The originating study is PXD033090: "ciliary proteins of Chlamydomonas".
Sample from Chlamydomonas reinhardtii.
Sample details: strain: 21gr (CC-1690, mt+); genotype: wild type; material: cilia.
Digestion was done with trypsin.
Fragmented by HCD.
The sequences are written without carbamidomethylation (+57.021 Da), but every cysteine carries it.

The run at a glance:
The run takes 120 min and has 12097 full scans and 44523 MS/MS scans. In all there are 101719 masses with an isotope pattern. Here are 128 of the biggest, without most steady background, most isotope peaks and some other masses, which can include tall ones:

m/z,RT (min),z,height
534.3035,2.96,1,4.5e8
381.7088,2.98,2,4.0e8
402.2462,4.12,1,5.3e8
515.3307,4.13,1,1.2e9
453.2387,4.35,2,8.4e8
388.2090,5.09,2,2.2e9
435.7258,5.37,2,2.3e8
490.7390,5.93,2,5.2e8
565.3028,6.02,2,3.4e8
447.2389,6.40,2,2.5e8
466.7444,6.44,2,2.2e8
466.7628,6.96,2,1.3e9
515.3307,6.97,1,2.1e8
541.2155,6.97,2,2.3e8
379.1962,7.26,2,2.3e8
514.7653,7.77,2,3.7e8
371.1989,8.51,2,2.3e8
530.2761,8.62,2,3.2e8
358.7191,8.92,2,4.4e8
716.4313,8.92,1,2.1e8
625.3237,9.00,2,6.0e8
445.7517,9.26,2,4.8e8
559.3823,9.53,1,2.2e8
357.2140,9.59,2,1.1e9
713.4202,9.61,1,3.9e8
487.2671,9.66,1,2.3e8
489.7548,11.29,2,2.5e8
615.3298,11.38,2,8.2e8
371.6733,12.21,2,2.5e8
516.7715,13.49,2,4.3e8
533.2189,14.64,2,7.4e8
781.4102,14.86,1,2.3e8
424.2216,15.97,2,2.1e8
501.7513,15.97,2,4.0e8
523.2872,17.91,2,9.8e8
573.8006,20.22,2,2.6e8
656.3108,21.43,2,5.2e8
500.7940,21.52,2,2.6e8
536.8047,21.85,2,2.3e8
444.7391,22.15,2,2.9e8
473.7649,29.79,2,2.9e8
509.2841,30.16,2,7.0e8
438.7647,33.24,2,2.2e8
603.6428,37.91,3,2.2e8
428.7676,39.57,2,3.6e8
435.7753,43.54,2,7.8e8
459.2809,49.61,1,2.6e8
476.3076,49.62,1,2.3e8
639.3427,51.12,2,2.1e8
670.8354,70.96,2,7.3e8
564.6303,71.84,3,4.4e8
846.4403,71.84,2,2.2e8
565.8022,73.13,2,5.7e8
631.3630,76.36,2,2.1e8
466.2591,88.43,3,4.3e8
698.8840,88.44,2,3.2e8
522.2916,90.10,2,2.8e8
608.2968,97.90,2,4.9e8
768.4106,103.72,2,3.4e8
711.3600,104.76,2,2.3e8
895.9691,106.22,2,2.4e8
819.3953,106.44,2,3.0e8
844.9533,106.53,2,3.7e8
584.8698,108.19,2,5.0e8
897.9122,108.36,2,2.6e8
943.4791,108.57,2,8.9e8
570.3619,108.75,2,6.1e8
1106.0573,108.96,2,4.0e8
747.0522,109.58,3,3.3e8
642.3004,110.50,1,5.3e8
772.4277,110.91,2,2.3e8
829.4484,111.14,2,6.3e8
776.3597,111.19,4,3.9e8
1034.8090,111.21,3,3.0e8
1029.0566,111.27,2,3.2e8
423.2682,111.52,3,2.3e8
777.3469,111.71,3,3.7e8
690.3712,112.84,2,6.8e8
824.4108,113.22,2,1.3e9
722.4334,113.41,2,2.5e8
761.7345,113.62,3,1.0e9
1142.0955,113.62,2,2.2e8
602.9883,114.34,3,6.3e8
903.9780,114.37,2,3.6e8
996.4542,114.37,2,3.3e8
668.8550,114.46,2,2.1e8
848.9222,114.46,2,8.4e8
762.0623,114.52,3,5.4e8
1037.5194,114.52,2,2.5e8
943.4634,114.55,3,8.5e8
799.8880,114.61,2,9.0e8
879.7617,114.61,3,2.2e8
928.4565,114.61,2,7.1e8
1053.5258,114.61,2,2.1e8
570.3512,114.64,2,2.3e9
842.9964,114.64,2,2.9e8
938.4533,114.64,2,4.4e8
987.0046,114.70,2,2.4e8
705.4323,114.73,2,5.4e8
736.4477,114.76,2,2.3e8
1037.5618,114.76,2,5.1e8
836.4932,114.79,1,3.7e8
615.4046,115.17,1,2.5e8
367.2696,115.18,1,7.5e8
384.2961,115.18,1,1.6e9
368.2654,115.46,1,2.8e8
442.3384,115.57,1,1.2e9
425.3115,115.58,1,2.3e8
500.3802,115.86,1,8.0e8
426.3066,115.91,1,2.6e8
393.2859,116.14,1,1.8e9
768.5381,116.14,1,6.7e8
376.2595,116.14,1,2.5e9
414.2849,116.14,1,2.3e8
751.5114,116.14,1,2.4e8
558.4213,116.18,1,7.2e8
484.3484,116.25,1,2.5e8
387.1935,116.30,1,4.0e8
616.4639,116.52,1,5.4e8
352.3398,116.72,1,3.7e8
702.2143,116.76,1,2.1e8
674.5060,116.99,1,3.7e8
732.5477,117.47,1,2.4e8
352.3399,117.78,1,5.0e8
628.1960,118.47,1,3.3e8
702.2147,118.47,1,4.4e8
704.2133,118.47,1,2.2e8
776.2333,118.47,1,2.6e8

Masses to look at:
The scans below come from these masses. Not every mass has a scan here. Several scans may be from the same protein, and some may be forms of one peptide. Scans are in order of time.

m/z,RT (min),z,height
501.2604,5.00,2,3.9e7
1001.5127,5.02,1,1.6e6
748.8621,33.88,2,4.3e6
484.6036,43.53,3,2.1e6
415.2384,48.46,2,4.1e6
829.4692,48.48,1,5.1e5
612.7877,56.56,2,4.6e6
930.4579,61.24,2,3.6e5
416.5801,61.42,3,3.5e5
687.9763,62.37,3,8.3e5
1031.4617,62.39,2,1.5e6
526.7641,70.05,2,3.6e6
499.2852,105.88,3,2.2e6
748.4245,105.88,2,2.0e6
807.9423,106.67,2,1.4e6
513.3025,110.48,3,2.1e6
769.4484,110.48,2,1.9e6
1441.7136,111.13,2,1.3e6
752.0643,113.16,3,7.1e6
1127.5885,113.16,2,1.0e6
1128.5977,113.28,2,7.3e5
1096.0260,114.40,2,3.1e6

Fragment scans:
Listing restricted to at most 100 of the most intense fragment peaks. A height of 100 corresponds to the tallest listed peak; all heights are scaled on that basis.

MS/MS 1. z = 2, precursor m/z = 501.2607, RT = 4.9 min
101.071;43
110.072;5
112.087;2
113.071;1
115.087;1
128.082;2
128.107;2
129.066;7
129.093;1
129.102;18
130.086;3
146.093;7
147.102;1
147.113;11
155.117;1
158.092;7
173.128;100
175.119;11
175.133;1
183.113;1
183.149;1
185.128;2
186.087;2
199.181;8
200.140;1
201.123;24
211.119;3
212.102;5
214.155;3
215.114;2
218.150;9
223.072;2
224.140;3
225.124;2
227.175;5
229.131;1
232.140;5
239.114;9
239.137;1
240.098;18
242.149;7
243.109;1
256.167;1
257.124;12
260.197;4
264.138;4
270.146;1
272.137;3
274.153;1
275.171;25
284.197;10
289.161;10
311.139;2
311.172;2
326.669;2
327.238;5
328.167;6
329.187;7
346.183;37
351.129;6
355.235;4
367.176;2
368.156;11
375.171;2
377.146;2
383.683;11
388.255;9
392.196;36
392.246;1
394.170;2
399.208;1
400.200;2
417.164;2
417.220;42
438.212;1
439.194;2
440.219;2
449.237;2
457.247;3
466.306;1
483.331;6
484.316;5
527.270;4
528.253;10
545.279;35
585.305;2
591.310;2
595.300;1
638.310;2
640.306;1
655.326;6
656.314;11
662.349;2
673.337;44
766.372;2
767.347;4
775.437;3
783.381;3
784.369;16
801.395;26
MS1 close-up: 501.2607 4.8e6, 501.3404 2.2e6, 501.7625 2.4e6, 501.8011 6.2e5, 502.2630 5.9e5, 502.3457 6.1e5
Sequence: SLQQQAGGGR
Conf.: near certain, 99%
What each peak is:
imm(Q)	101.071
imm(R-NH3)	112.087
int(AG)	129.066
y1-NH3	158.092
a2	173.128
y1	175.119
b2-H2O	183.113
int(AGG)	186.087
b2	201.123
int(LQ-CO)	214.155
y2-NH3	215.114
int(QQ-CO)	229.131
y2	232.140
int(LQ)	242.149
int(AGGG)	243.109
int(QQ)	257.124
y3-NH3	272.137
y3	289.161
b3-H2O	311.172
y4	346.183
y5	417.220
y6-NH3	528.253
y6	545.279
y7-NH3	656.314
y7	673.337
y8-NH3	784.369
y8	801.395

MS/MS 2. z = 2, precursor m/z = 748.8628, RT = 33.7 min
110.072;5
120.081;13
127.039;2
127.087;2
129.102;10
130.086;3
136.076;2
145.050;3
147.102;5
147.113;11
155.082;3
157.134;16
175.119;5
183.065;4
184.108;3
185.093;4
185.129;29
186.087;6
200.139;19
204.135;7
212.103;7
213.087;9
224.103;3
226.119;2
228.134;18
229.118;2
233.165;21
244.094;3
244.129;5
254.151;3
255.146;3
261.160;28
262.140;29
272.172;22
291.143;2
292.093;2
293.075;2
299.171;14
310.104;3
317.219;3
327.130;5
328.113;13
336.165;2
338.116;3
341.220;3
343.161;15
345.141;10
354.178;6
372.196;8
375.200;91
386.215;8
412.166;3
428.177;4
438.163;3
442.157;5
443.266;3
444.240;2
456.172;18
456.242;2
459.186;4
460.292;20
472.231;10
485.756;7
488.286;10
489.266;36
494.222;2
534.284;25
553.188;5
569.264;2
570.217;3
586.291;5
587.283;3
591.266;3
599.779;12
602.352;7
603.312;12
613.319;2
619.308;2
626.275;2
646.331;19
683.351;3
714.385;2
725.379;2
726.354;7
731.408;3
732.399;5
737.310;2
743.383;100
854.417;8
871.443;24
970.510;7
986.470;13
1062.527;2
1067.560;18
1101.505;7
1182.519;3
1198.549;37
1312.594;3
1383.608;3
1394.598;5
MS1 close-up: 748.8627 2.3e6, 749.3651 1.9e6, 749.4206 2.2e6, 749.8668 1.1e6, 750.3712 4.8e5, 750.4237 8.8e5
Sequence: IANPDDQPPYNPR
Conf.: near certain, 99%
What each peak is:
imm(Y)	136.076
a2	157.134
y1	175.119
b2	185.129
y2-NH3	255.146
y2	272.172
b3	299.171
int(NPD)	327.130
int(PDD)	328.113
y6++	372.196
y3	386.215
int(NPDD)	442.157
int(PDDQ)	456.172
b5-NH3	494.222
y10-NH3++	591.266
y10++	599.779
b6	626.275
y5	646.331
y6-NH3	726.354
b7-NH3	737.310
y6	743.383
y7-NH3	854.417
y7	871.443
y8	986.470
y9	1101.505
y10	1198.549
y11	1312.594

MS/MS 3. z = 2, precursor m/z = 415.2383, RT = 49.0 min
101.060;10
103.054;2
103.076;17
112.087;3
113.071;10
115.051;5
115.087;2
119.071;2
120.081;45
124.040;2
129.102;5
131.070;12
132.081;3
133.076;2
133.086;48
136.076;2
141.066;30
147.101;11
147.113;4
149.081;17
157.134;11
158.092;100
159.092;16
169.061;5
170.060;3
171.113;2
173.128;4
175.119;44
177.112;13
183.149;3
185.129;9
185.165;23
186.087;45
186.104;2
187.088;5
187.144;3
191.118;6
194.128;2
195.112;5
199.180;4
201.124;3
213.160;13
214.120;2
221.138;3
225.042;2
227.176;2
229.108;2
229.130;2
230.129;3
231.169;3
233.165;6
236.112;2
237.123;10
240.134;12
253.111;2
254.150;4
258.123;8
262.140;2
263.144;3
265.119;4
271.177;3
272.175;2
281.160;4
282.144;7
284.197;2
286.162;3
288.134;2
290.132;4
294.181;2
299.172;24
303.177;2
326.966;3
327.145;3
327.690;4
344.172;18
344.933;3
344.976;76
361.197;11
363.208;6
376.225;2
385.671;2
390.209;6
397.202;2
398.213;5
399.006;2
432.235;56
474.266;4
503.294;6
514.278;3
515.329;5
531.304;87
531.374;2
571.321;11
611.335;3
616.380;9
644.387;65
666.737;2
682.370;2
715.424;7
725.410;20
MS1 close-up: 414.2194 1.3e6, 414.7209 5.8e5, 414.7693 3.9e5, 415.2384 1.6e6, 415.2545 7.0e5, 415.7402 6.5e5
Sequence: NALVAWR
Conf.: near certain, 99%
What each peak is:
imm(R-NH3)	112.087
int(AL-CO)	157.134
a2	158.092
imm(W)	159.092
b2-NH3	169.061
int(VA)	171.113
y1	175.119
int(AL)	185.129
int(LV-CO)	185.165
b2	186.087
int(LV)	213.160
int(AW-CO)	230.129
int(AW)	258.123
a3	271.177
b3-H2O	281.160
b3-NH3	282.144
int(ALV)	284.197
b3	299.172
y2-NH3	344.172
y2	361.197
y3	432.235
y4-NH3	514.278
y4	531.304
y5	644.387
y6	715.424

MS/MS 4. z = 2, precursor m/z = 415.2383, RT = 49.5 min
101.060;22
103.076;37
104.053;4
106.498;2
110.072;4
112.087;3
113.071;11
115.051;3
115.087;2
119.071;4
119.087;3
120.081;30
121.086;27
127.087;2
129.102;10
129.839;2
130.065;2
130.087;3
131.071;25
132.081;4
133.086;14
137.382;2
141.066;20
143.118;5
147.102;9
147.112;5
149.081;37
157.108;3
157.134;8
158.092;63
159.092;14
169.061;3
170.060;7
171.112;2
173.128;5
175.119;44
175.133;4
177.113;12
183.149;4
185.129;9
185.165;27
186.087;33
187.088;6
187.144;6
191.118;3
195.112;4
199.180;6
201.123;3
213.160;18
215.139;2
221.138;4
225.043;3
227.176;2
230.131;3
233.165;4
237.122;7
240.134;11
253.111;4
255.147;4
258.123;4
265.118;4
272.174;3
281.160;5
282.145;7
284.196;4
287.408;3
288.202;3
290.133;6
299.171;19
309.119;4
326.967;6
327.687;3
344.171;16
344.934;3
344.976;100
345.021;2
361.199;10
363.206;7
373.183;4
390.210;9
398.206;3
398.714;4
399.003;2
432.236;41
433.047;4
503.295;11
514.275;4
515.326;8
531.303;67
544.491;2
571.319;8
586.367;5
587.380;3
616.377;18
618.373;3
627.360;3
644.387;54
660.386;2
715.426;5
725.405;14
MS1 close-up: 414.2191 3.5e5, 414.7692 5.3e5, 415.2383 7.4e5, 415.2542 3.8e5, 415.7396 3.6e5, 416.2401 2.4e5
The same precursor as scan 3. Recurring here: that scan's b2, b3, y1, y2, y3, y4, y5 and y6.
Sequence: NALVAWR
Conf.: near certain, 99%
What each peak is:
imm(R-NH3)	112.087
y1-H2O	157.108
a2	158.092
imm(W)	159.092
b2-NH3	169.061
y1	175.119
b2	186.087
b3-H2O	281.160
b3-NH3	282.145
int(ALV)	284.196
b3	299.171
y2-NH3	344.171
y2	361.199
y3	432.236
y4-NH3	514.275
y4	531.303
y5-NH3	627.360
y5	644.387
y6	715.426

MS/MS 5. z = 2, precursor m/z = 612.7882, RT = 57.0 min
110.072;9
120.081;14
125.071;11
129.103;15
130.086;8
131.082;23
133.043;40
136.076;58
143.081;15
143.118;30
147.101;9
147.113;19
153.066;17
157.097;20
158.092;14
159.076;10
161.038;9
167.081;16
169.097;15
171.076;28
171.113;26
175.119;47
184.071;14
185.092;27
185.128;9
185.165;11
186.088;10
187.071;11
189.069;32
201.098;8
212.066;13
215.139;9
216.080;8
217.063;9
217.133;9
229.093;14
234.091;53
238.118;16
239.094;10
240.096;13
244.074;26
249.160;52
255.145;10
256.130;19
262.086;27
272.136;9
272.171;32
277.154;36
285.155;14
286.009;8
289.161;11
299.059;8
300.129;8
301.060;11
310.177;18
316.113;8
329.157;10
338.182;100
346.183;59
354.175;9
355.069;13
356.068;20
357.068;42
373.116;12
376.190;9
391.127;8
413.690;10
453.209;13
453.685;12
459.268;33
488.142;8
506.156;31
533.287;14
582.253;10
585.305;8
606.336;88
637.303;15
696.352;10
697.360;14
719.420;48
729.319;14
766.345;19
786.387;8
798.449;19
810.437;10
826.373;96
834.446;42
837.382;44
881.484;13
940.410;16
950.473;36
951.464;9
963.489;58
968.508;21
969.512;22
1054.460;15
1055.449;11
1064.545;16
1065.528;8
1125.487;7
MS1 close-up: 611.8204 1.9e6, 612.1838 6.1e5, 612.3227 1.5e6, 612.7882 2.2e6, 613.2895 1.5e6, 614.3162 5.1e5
Sequence: CTEDIFIGNR
Conf.: near certain, 99%
What each peak is:
imm(F)	120.081
a1	133.043
y1-NH3	158.092
y1	175.119
a2	234.091
b2-H2O	244.074
b2	262.086
y2-NH3	272.136
int(IGN)	285.155
y2	289.161
y3-NH3	329.157
y3	346.183
b3-H2O	373.116
b3	391.127
y4	459.268
b4-H2O	488.142
b4	506.156
y5	606.336
y6	719.420
y7	834.446
y8	963.489
y9	1064.545

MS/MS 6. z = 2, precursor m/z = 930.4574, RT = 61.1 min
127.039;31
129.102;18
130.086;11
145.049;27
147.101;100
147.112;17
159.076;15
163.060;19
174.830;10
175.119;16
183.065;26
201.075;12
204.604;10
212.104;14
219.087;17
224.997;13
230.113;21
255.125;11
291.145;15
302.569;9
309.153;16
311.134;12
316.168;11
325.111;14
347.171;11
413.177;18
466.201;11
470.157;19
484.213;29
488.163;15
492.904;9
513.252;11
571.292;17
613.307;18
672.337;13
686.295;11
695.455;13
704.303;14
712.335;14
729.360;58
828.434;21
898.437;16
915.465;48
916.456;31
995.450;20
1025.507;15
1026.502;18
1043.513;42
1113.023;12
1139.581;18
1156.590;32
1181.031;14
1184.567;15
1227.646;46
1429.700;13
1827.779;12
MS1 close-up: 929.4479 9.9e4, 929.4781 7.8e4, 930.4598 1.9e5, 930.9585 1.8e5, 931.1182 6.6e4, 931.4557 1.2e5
Sequence: TGAGSGAMALQSVGTGGARPN
Conf.: near certain, 99%
What each peak is:
b2	159.076
b3-H2O	212.104
b3	230.113
int(MAL)	316.168
b6-H2O	413.177
b7-H2O	484.213
y11-H2O++	513.252
y6	571.292
y7	672.337
b9-H2O	686.295
b9	704.303
y8-NH3	712.335
y8	729.360
y9	828.434
y10-NH3	898.437
y10	915.465
y11-H2O	1025.507
y11-NH3	1026.502
y11	1043.513
y12-NH3	1139.581
y12	1156.590
y13	1227.646
y15	1429.700

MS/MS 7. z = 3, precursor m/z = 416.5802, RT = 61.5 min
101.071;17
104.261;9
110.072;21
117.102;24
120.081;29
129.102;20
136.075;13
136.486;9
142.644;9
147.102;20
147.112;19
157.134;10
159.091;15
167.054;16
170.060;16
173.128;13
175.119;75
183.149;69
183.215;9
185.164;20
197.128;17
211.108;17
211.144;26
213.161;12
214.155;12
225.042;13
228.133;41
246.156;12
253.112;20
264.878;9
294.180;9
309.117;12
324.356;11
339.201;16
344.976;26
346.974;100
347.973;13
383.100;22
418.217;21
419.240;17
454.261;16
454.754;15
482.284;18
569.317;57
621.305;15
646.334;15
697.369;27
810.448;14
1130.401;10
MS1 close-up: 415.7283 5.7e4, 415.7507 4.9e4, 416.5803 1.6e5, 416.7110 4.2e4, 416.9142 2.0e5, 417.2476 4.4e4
Sequence: VQLPLQSAVHR
Conf.: near certain, 99%
What each peak is:
imm(Q)	101.071
imm(H)	110.072
y1	175.119
b2-NH3	211.108
b2	228.133
int(QLP)	339.201
y8++	454.261
y4	482.284
y5	569.317
y6	697.369
y7	810.448

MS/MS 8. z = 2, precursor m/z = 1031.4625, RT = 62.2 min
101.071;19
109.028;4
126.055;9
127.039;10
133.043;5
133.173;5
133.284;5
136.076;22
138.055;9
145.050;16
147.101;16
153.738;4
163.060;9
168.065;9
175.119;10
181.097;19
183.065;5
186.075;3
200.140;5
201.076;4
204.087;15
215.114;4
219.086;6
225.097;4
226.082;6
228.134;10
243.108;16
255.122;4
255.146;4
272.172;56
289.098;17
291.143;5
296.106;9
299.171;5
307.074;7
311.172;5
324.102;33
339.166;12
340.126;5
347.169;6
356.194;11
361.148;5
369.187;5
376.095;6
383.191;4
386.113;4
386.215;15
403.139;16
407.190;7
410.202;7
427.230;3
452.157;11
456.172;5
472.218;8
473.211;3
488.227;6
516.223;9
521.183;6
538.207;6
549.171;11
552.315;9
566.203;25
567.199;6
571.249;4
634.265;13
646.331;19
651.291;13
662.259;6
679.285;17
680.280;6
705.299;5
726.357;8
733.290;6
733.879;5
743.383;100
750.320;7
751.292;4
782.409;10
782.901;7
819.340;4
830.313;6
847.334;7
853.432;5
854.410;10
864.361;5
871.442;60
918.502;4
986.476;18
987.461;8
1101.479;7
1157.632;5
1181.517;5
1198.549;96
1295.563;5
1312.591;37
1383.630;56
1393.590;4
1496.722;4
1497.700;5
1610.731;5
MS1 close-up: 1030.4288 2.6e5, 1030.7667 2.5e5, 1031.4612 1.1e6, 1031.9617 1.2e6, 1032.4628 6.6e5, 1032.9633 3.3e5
Relative to scan 2, this peptide measures about 565.20 Da heavier. Recurring here: that scan's y2, y3, y5, y6, y7, y8, y10 and y11. Moved by the same mass: scan 2's b2 to 750.320 (b6 here), b3 to 864.361 (b7 here).
Sequence: YCQNIANPDDQPPYNPR
Conf.: near certain, 99%
What each peak is:
imm(Q)	101.071
imm(C(cam))	133.043
imm(Y)	136.076
y1	175.119
int(NI-CO)	200.140
int(QN-CO)	215.114
int(NI)	228.134
int(QN)	243.108
y2-NH3	255.146
y2	272.172
int(CQ)	289.098
a2	296.106
int(NIA)	299.171
b2	324.102
int(QNI)	356.194
y3-NH3	369.187
y3	386.215
int(CQN)	403.139
int(QNIA)	427.230
b3	452.157
int(PDDQ)	456.172
int(PPYN)	472.218
int(CQNI)	516.223
a4	538.207
b4-NH3	549.171
b4	566.203
y5	646.331
a5	651.291
b5-NH3	662.259
b5	679.285
y6-NH3	726.357
y6	743.383
b6	750.320
b7-NH3	847.334
y7-NH3	854.410
b7	864.361
y7	871.442
y8	986.476
y10-NH3	1181.517
y10	1198.549
y11-NH3	1295.563
y11	1312.591
y12	1383.630
y13	1496.722

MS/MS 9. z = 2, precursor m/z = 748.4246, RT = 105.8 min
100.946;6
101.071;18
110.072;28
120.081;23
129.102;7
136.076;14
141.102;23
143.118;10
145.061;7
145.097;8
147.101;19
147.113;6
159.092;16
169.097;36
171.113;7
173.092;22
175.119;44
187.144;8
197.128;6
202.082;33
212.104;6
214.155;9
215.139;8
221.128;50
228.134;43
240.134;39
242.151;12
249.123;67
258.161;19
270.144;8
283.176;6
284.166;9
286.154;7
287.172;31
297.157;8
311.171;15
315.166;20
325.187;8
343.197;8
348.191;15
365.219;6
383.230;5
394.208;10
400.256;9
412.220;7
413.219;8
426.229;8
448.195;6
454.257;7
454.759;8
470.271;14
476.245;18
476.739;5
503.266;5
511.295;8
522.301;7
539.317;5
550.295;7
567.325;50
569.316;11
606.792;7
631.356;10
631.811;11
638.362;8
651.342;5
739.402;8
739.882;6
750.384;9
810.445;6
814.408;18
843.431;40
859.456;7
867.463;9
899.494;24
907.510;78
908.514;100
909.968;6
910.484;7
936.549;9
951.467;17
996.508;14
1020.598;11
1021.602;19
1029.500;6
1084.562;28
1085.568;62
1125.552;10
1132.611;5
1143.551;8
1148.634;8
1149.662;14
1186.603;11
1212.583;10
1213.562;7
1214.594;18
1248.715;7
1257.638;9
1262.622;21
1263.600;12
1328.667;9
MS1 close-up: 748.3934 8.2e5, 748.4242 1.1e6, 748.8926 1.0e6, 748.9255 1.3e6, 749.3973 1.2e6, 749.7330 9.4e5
Compared with scan 7, this peptide measures about 248.12 Da heavier. Shared peaks include that scan's y1, y5, y7 and y8++. Moved by the same mass: that scan's b2 to 476.245 (b4 here).
Sequence: TFVQLPLQSAVHR
Conf.: near certain, 99%
What each peak is:
imm(Q)	101.071
imm(H)	110.072
imm(F)	120.081
y1	175.119
a2	221.128
b2	249.123
b3	348.191
y8++	454.257
y8++ isotope	454.759
b4	476.245
y5	569.316
y7	810.445
y8	907.510
y9	1020.598

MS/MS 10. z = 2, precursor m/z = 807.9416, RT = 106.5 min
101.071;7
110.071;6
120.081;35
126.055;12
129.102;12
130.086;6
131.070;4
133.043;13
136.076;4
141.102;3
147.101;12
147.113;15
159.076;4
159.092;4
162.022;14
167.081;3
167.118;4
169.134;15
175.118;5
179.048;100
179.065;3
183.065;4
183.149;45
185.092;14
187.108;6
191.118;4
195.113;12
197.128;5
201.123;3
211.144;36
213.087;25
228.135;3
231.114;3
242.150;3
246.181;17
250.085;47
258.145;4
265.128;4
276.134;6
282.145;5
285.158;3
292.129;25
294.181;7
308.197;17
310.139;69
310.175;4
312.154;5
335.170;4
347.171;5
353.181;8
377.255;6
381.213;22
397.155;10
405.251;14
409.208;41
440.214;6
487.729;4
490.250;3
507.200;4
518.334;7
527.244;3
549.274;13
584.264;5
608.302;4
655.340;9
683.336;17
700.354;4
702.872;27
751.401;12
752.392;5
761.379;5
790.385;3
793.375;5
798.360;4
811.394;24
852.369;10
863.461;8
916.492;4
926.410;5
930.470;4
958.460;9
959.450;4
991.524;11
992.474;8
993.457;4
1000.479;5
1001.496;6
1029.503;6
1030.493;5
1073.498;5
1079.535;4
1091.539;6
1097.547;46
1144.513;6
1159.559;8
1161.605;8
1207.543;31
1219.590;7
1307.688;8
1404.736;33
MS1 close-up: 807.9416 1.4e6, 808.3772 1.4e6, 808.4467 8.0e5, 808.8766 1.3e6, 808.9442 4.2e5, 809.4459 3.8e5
Sequence: LPPPIPPGQLDEDVK
Conf.: near certain, 99%
What each peak is:
imm(Q)	101.071
y1-H2O	129.102
y1-NH3	130.086
y1	147.113
a2	183.149
b2	211.144
y2	246.181
b3	308.197
a4	377.255
b4	405.251
y4	490.250
b5	518.334
y10++	549.274
int(PPGQLD)	608.302
y6-H2O	700.354
y13++	702.872
y14++	751.401
y10-H2O	1079.535
y10	1097.547
y12	1307.688
y13	1404.736

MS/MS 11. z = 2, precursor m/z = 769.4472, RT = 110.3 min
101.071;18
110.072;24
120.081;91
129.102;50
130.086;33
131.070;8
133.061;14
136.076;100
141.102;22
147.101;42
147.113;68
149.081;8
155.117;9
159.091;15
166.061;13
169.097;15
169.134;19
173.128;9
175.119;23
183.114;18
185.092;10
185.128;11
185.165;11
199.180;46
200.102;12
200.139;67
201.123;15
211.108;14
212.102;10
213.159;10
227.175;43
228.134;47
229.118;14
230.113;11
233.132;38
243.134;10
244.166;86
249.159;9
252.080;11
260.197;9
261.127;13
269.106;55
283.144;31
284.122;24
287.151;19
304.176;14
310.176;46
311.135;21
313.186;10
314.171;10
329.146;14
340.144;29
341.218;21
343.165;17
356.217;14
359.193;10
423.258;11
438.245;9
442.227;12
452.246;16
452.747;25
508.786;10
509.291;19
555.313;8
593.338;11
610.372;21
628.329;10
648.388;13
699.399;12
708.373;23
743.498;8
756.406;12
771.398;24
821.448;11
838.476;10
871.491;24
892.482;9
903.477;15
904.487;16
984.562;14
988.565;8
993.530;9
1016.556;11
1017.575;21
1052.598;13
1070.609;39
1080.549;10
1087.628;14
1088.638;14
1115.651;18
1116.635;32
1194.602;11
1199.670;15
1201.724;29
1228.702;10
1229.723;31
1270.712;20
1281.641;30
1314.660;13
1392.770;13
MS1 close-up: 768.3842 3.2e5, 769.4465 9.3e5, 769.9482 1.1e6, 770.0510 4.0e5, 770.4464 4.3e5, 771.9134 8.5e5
Sequence: FRPVQQFIVLYK
Conf.: near certain, 98%
What each peak is:
imm(Q)	101.071
imm(F)	120.081
y1-H2O	129.102
y1-NH3	130.086
imm(Y)	136.076
y1	147.113
b2-NH3	287.151
b2	304.176
y2	310.176
y3	423.258
b7++	452.246
b8++	508.786
b6	756.406
b7	903.477
b7 isotope	904.487
a8	988.565
b8	1016.556
b9	1115.651
b10	1228.702

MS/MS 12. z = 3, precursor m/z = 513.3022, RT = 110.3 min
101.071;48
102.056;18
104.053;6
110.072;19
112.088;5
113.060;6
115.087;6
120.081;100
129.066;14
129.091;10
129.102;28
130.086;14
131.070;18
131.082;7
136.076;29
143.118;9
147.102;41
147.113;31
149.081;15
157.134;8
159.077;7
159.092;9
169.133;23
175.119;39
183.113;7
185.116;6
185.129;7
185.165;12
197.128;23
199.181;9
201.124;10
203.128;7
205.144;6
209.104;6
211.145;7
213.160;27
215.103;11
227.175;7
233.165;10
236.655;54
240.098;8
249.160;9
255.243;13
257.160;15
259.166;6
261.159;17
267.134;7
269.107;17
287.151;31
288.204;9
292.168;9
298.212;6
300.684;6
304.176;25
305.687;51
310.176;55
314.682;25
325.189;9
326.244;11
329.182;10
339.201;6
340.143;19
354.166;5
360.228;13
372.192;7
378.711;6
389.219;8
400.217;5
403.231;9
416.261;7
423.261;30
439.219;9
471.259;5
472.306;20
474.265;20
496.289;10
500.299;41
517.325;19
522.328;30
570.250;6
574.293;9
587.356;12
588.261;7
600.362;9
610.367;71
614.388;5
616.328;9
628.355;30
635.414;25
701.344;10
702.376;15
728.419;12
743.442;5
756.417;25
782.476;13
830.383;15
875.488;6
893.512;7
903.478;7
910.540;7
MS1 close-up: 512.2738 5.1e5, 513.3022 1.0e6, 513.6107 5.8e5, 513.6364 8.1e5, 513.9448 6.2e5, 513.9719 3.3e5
Same neutral mass as scan 11, at another charge and at about the same time. Recurring here: scan 11's b2, b6, b7, y1, y2 and y3.
Sequence: FRPVQQFIVLYK
Conf.: near certain, 99%
What each peak is:
imm(Q)	101.071
imm(R-NH3)	112.088
imm(F)	120.081
y1-H2O	129.102
y1-NH3	130.086
imm(Y)	136.076
y1	147.113
b2-NH3	287.151
y2-H2O	292.168
b2	304.176
y2	310.176
b5++	314.682
int(PVQ)	325.189
int(IVL)	326.244
int(FIV)	360.228
b6++	378.711
int(QFI)	389.219
y3	423.261
a4	472.306
b4	500.299
y4	522.328
a5	600.362
b5	628.355
y5	635.414
a6	728.419
b6	756.417
y6	782.476
a7	875.488
y7-NH3	893.512
b7	903.478
y7	910.540
Further peaks fit a co-eluting peptide: MHAFTLEVPPLQR, charge 3, m/z 513.61; its peaks: y1 175.119, b2 269.107, b3 340.143, y3 416.261, b5 588.261, y5 610.367, b6 701.344, b7 830.383

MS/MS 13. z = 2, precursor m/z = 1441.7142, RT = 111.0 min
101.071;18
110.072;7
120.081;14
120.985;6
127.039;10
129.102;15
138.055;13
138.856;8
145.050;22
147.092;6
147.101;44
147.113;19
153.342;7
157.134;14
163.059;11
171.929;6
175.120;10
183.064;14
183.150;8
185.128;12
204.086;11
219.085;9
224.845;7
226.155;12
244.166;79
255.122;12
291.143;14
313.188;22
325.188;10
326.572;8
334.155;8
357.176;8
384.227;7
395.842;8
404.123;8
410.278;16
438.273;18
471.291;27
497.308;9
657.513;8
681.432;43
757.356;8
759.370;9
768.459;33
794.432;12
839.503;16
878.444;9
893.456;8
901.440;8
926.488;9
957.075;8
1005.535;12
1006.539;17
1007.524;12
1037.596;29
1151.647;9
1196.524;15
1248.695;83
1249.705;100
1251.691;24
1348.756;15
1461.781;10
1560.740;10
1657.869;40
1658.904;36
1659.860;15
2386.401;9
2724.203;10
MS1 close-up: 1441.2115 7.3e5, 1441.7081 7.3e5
Sequence: ALQANDSNNTDFQNVPNPTASPIGGIPK as its M+2 isotope
Conf.: very likely, 85%
What each peak is:
imm(Q)	101.071
imm(F)	120.081
y1-H2O	129.102
y1	147.113
a2	157.134
b2	185.128
y2-H2O	226.155
y2	244.166
b3	313.188
int(PIGG)	325.188
int(PTAS)	357.176
b4	384.227
int(PIGGI)	438.273
y5	471.291
y7	681.432
y8	768.459
y9	839.503
y18++	926.488
y11	1037.596
y12	1151.647
y13	1248.695
y13 isotope	1249.705

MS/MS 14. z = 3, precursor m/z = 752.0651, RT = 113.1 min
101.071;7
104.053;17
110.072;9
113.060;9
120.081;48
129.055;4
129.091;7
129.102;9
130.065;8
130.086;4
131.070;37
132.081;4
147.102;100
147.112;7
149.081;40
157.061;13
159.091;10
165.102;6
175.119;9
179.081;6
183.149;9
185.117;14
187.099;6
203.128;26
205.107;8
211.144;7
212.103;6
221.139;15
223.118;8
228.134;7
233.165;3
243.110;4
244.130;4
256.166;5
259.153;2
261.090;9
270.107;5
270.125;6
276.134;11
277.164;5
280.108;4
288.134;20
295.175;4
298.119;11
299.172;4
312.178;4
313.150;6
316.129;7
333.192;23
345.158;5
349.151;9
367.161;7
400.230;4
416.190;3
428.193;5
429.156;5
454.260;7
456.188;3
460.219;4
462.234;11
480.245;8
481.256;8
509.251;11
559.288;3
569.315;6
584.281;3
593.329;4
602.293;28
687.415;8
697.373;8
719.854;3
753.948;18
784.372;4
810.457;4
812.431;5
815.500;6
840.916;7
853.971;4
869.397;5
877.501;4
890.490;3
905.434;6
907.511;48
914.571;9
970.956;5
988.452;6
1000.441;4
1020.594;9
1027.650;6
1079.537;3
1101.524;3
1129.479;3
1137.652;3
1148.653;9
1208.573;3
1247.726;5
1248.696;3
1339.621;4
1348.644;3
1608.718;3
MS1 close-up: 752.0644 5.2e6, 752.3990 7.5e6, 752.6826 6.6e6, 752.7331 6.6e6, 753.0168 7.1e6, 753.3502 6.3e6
Against scan 9, this peptide measures about 758.34 Da heavier. The peaks in common include scan 9's y1, y5, y7, y8, y8++ and y9.
Sequence: GTFQNPNTFVQLPLQSAVHR
Conf.: near certain, 99%
What each peak is:
imm(Q)	101.071
imm(H)	110.072
imm(F)	120.081
y1	175.119
b3-H2O	288.134
y2	312.178
int(PNT)	313.150
b4-H2O	416.190
y8++	454.260
int(PNTF)	460.219
int(NTFV)	462.234
int(PNTFV)	559.288
y5	569.315
y6	697.373
y7	810.457
y15++	853.971
y8-NH3	890.490
y8	907.511
y9	1020.594
y10	1148.653
y11	1247.726

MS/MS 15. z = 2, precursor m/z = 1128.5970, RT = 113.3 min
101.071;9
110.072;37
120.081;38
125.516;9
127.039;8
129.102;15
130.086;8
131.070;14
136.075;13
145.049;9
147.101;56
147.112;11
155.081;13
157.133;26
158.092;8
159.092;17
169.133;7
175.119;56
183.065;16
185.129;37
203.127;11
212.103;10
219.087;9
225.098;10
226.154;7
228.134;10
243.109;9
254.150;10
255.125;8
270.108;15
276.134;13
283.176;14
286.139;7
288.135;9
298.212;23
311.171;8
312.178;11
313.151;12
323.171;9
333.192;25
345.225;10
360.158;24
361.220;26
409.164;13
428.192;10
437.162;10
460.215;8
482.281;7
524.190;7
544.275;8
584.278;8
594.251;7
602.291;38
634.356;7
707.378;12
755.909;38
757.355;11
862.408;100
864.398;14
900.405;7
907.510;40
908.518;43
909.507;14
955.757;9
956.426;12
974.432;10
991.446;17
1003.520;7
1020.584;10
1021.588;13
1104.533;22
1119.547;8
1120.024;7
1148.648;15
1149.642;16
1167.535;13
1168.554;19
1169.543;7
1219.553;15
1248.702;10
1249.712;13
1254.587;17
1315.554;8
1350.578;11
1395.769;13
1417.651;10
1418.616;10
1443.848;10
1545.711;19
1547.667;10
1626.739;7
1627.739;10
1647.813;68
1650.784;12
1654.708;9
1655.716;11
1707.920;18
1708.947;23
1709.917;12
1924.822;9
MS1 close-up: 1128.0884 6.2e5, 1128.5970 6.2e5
Sequence: GTFQNPNTFVQ(+0.98)LPLQSAVHR as its M+1 isotope
Conf.: toss-up, 50%
What each peak is:
imm(Q)	101.071
imm(H)	110.072
imm(F)	120.081
y1-NH3	158.092
y1	175.119
b3-H2O	288.135
y2	312.178
y4	482.281
y8	907.510
y8 isotope	908.518
y9	1020.584
y9 isotope	1021.588
y10	1149.642
y11	1248.702
y11 isotope	1249.712
y12	1395.769
y15	1707.920

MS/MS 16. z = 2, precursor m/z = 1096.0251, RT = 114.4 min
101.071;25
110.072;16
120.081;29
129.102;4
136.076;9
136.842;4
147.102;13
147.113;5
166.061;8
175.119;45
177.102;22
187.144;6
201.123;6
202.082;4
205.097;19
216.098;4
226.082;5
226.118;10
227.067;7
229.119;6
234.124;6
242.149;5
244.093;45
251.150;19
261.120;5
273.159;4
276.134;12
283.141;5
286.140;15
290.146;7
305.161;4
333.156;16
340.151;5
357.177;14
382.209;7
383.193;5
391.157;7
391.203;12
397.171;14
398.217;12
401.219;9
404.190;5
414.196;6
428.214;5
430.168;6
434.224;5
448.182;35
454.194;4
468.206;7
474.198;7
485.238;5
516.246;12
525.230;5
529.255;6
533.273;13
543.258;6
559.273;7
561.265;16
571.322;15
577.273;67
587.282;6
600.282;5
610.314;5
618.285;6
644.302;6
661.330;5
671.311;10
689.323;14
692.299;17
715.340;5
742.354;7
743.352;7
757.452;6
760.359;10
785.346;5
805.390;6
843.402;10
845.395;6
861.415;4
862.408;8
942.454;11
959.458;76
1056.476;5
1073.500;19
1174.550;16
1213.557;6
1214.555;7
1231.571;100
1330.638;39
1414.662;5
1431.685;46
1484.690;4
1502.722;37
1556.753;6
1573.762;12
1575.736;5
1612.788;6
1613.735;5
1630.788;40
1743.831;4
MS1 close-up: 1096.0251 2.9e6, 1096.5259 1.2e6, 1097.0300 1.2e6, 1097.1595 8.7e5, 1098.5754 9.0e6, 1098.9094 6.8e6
Sequence: GFQDLGAATVGTNPGLDWTDR
Conf.: near certain, 99%
What each peak is:
imm(Q)	101.071
imm(F)	120.081
y1	175.119
a2	177.102
int(TV)	201.123
b2	205.097
int(TN)	216.098
int(DL)	229.119
int(LGA)	242.149
int(QD)	244.093
int(FQ)	276.134
int(DLG)	286.140
y2	290.146
a3	305.161
b3	333.156
int(QDL)	357.177
int(NPGL)	382.209
int(PGLD)	383.193
int(QDLG)	414.196
b4-H2O	430.168
b4	448.182
int(LDWT)	516.246
a5	533.273
b5-H2O	543.258
b5	561.265
y4	577.273
b6-H2O	600.282
b6	618.285
a7	661.330
b7-H2O	671.311
b7	689.323
y5	692.299
b8-H2O	742.354
y14-NH3++	743.352
b8	760.359
y6	805.390
b9-H2O	843.402
b9	861.415
y7	862.408
y8	959.458
y9-NH3	1056.476
y9	1073.500
y10	1174.550
y11-H2O	1213.557
y11-H2O isotope	1214.555
y11	1231.571
y12	1330.638
y13-NH3	1414.662
y13	1431.685
y14	1502.722
y15	1573.762
y16	1630.788

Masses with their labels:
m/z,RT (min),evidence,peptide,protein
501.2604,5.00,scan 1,SLQQQAGGGR,ABC transporter domain-containing protein (A0A2K3CXF5)
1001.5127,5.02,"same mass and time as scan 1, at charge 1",SLQQQAGGGR,ABC transporter domain-containing protein (A0A2K3CXF5)
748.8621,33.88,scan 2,IANPDDQPPYNPR,ABC transporter domain-containing protein (A0A2K3CXF5)
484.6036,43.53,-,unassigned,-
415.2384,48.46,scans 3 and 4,NALVAWR,ABC transporter domain-containing protein (A0A2K3CXF5)
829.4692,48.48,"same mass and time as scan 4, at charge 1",NALVAWR,ABC transporter domain-containing protein (A0A2K3CXF5)
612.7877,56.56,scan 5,CTEDIFIGNR,ABC transporter domain-containing protein (A0A2K3CXF5)
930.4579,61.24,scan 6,TGAGSGAMALQSVGTGGARPN,ABC transporter domain-containing protein (A0A2K3CXF5)
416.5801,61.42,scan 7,VQLPLQSAVHR,ABC transporter domain-containing protein (A0A2K3CXF5)
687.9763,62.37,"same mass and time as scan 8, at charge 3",YCQNIANPDDQPPYNPR,ABC transporter domain-containing protein (A0A2K3CXF5)
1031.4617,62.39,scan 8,YCQNIANPDDQPPYNPR,ABC transporter domain-containing protein (A0A2K3CXF5)
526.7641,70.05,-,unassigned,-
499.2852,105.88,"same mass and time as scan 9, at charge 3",TFVQLPLQSAVHR,ABC transporter domain-containing protein (A0A2K3CXF5)
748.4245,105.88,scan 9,TFVQLPLQSAVHR,ABC transporter domain-containing protein (A0A2K3CXF5)
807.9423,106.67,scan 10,LPPPIPPGQLDEDVK,ABC transporter domain-containing protein (A0A2K3CXF5)
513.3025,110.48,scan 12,FRPVQQFIVLYK,ABC transporter domain-containing protein (A0A2K3CXF5)
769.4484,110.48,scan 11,FRPVQQFIVLYK,ABC transporter domain-containing protein (A0A2K3CXF5)
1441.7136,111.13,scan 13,ALQANDSNNTDFQNVPNPTASPIGGIPK as its M+2 isotope,ABC transporter domain-containing protein (A0A2K3CXF5)
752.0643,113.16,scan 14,GTFQNPNTFVQLPLQSAVHR,ABC transporter domain-containing protein (A0A2K3CXF5)
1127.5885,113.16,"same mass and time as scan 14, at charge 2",GTFQNPNTFVQLPLQSAVHR,ABC transporter domain-containing protein (A0A2K3CXF5)
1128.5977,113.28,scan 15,GTFQNPNTFVQ(+0.98)LPLQSAVHR as its M+1 isotope (uncertain),"ABC transporter domain-containing protein (A0A2K3CXF5), if the peptide is right"
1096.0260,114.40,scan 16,GFQDLGAATVGTNPGLDWTDR,ABC transporter domain-containing protein (A0A2K3CXF5)

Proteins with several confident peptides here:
- Scans 1, 2, 3, 4, 5, 6, 7, 8, 9, 10, 11, 12, 13, 14 and 16: 13 peptides of ABC transporter domain-containing protein (CHLRE_14g613950v5, A0A2K3CXF5). These scans cover residues 17-28, 30-36, 61-98, 179-198, 403-423, 426-442, 515-524, 531-545 and 559-579 of its 1022 residues. Scan 15 may belong here too.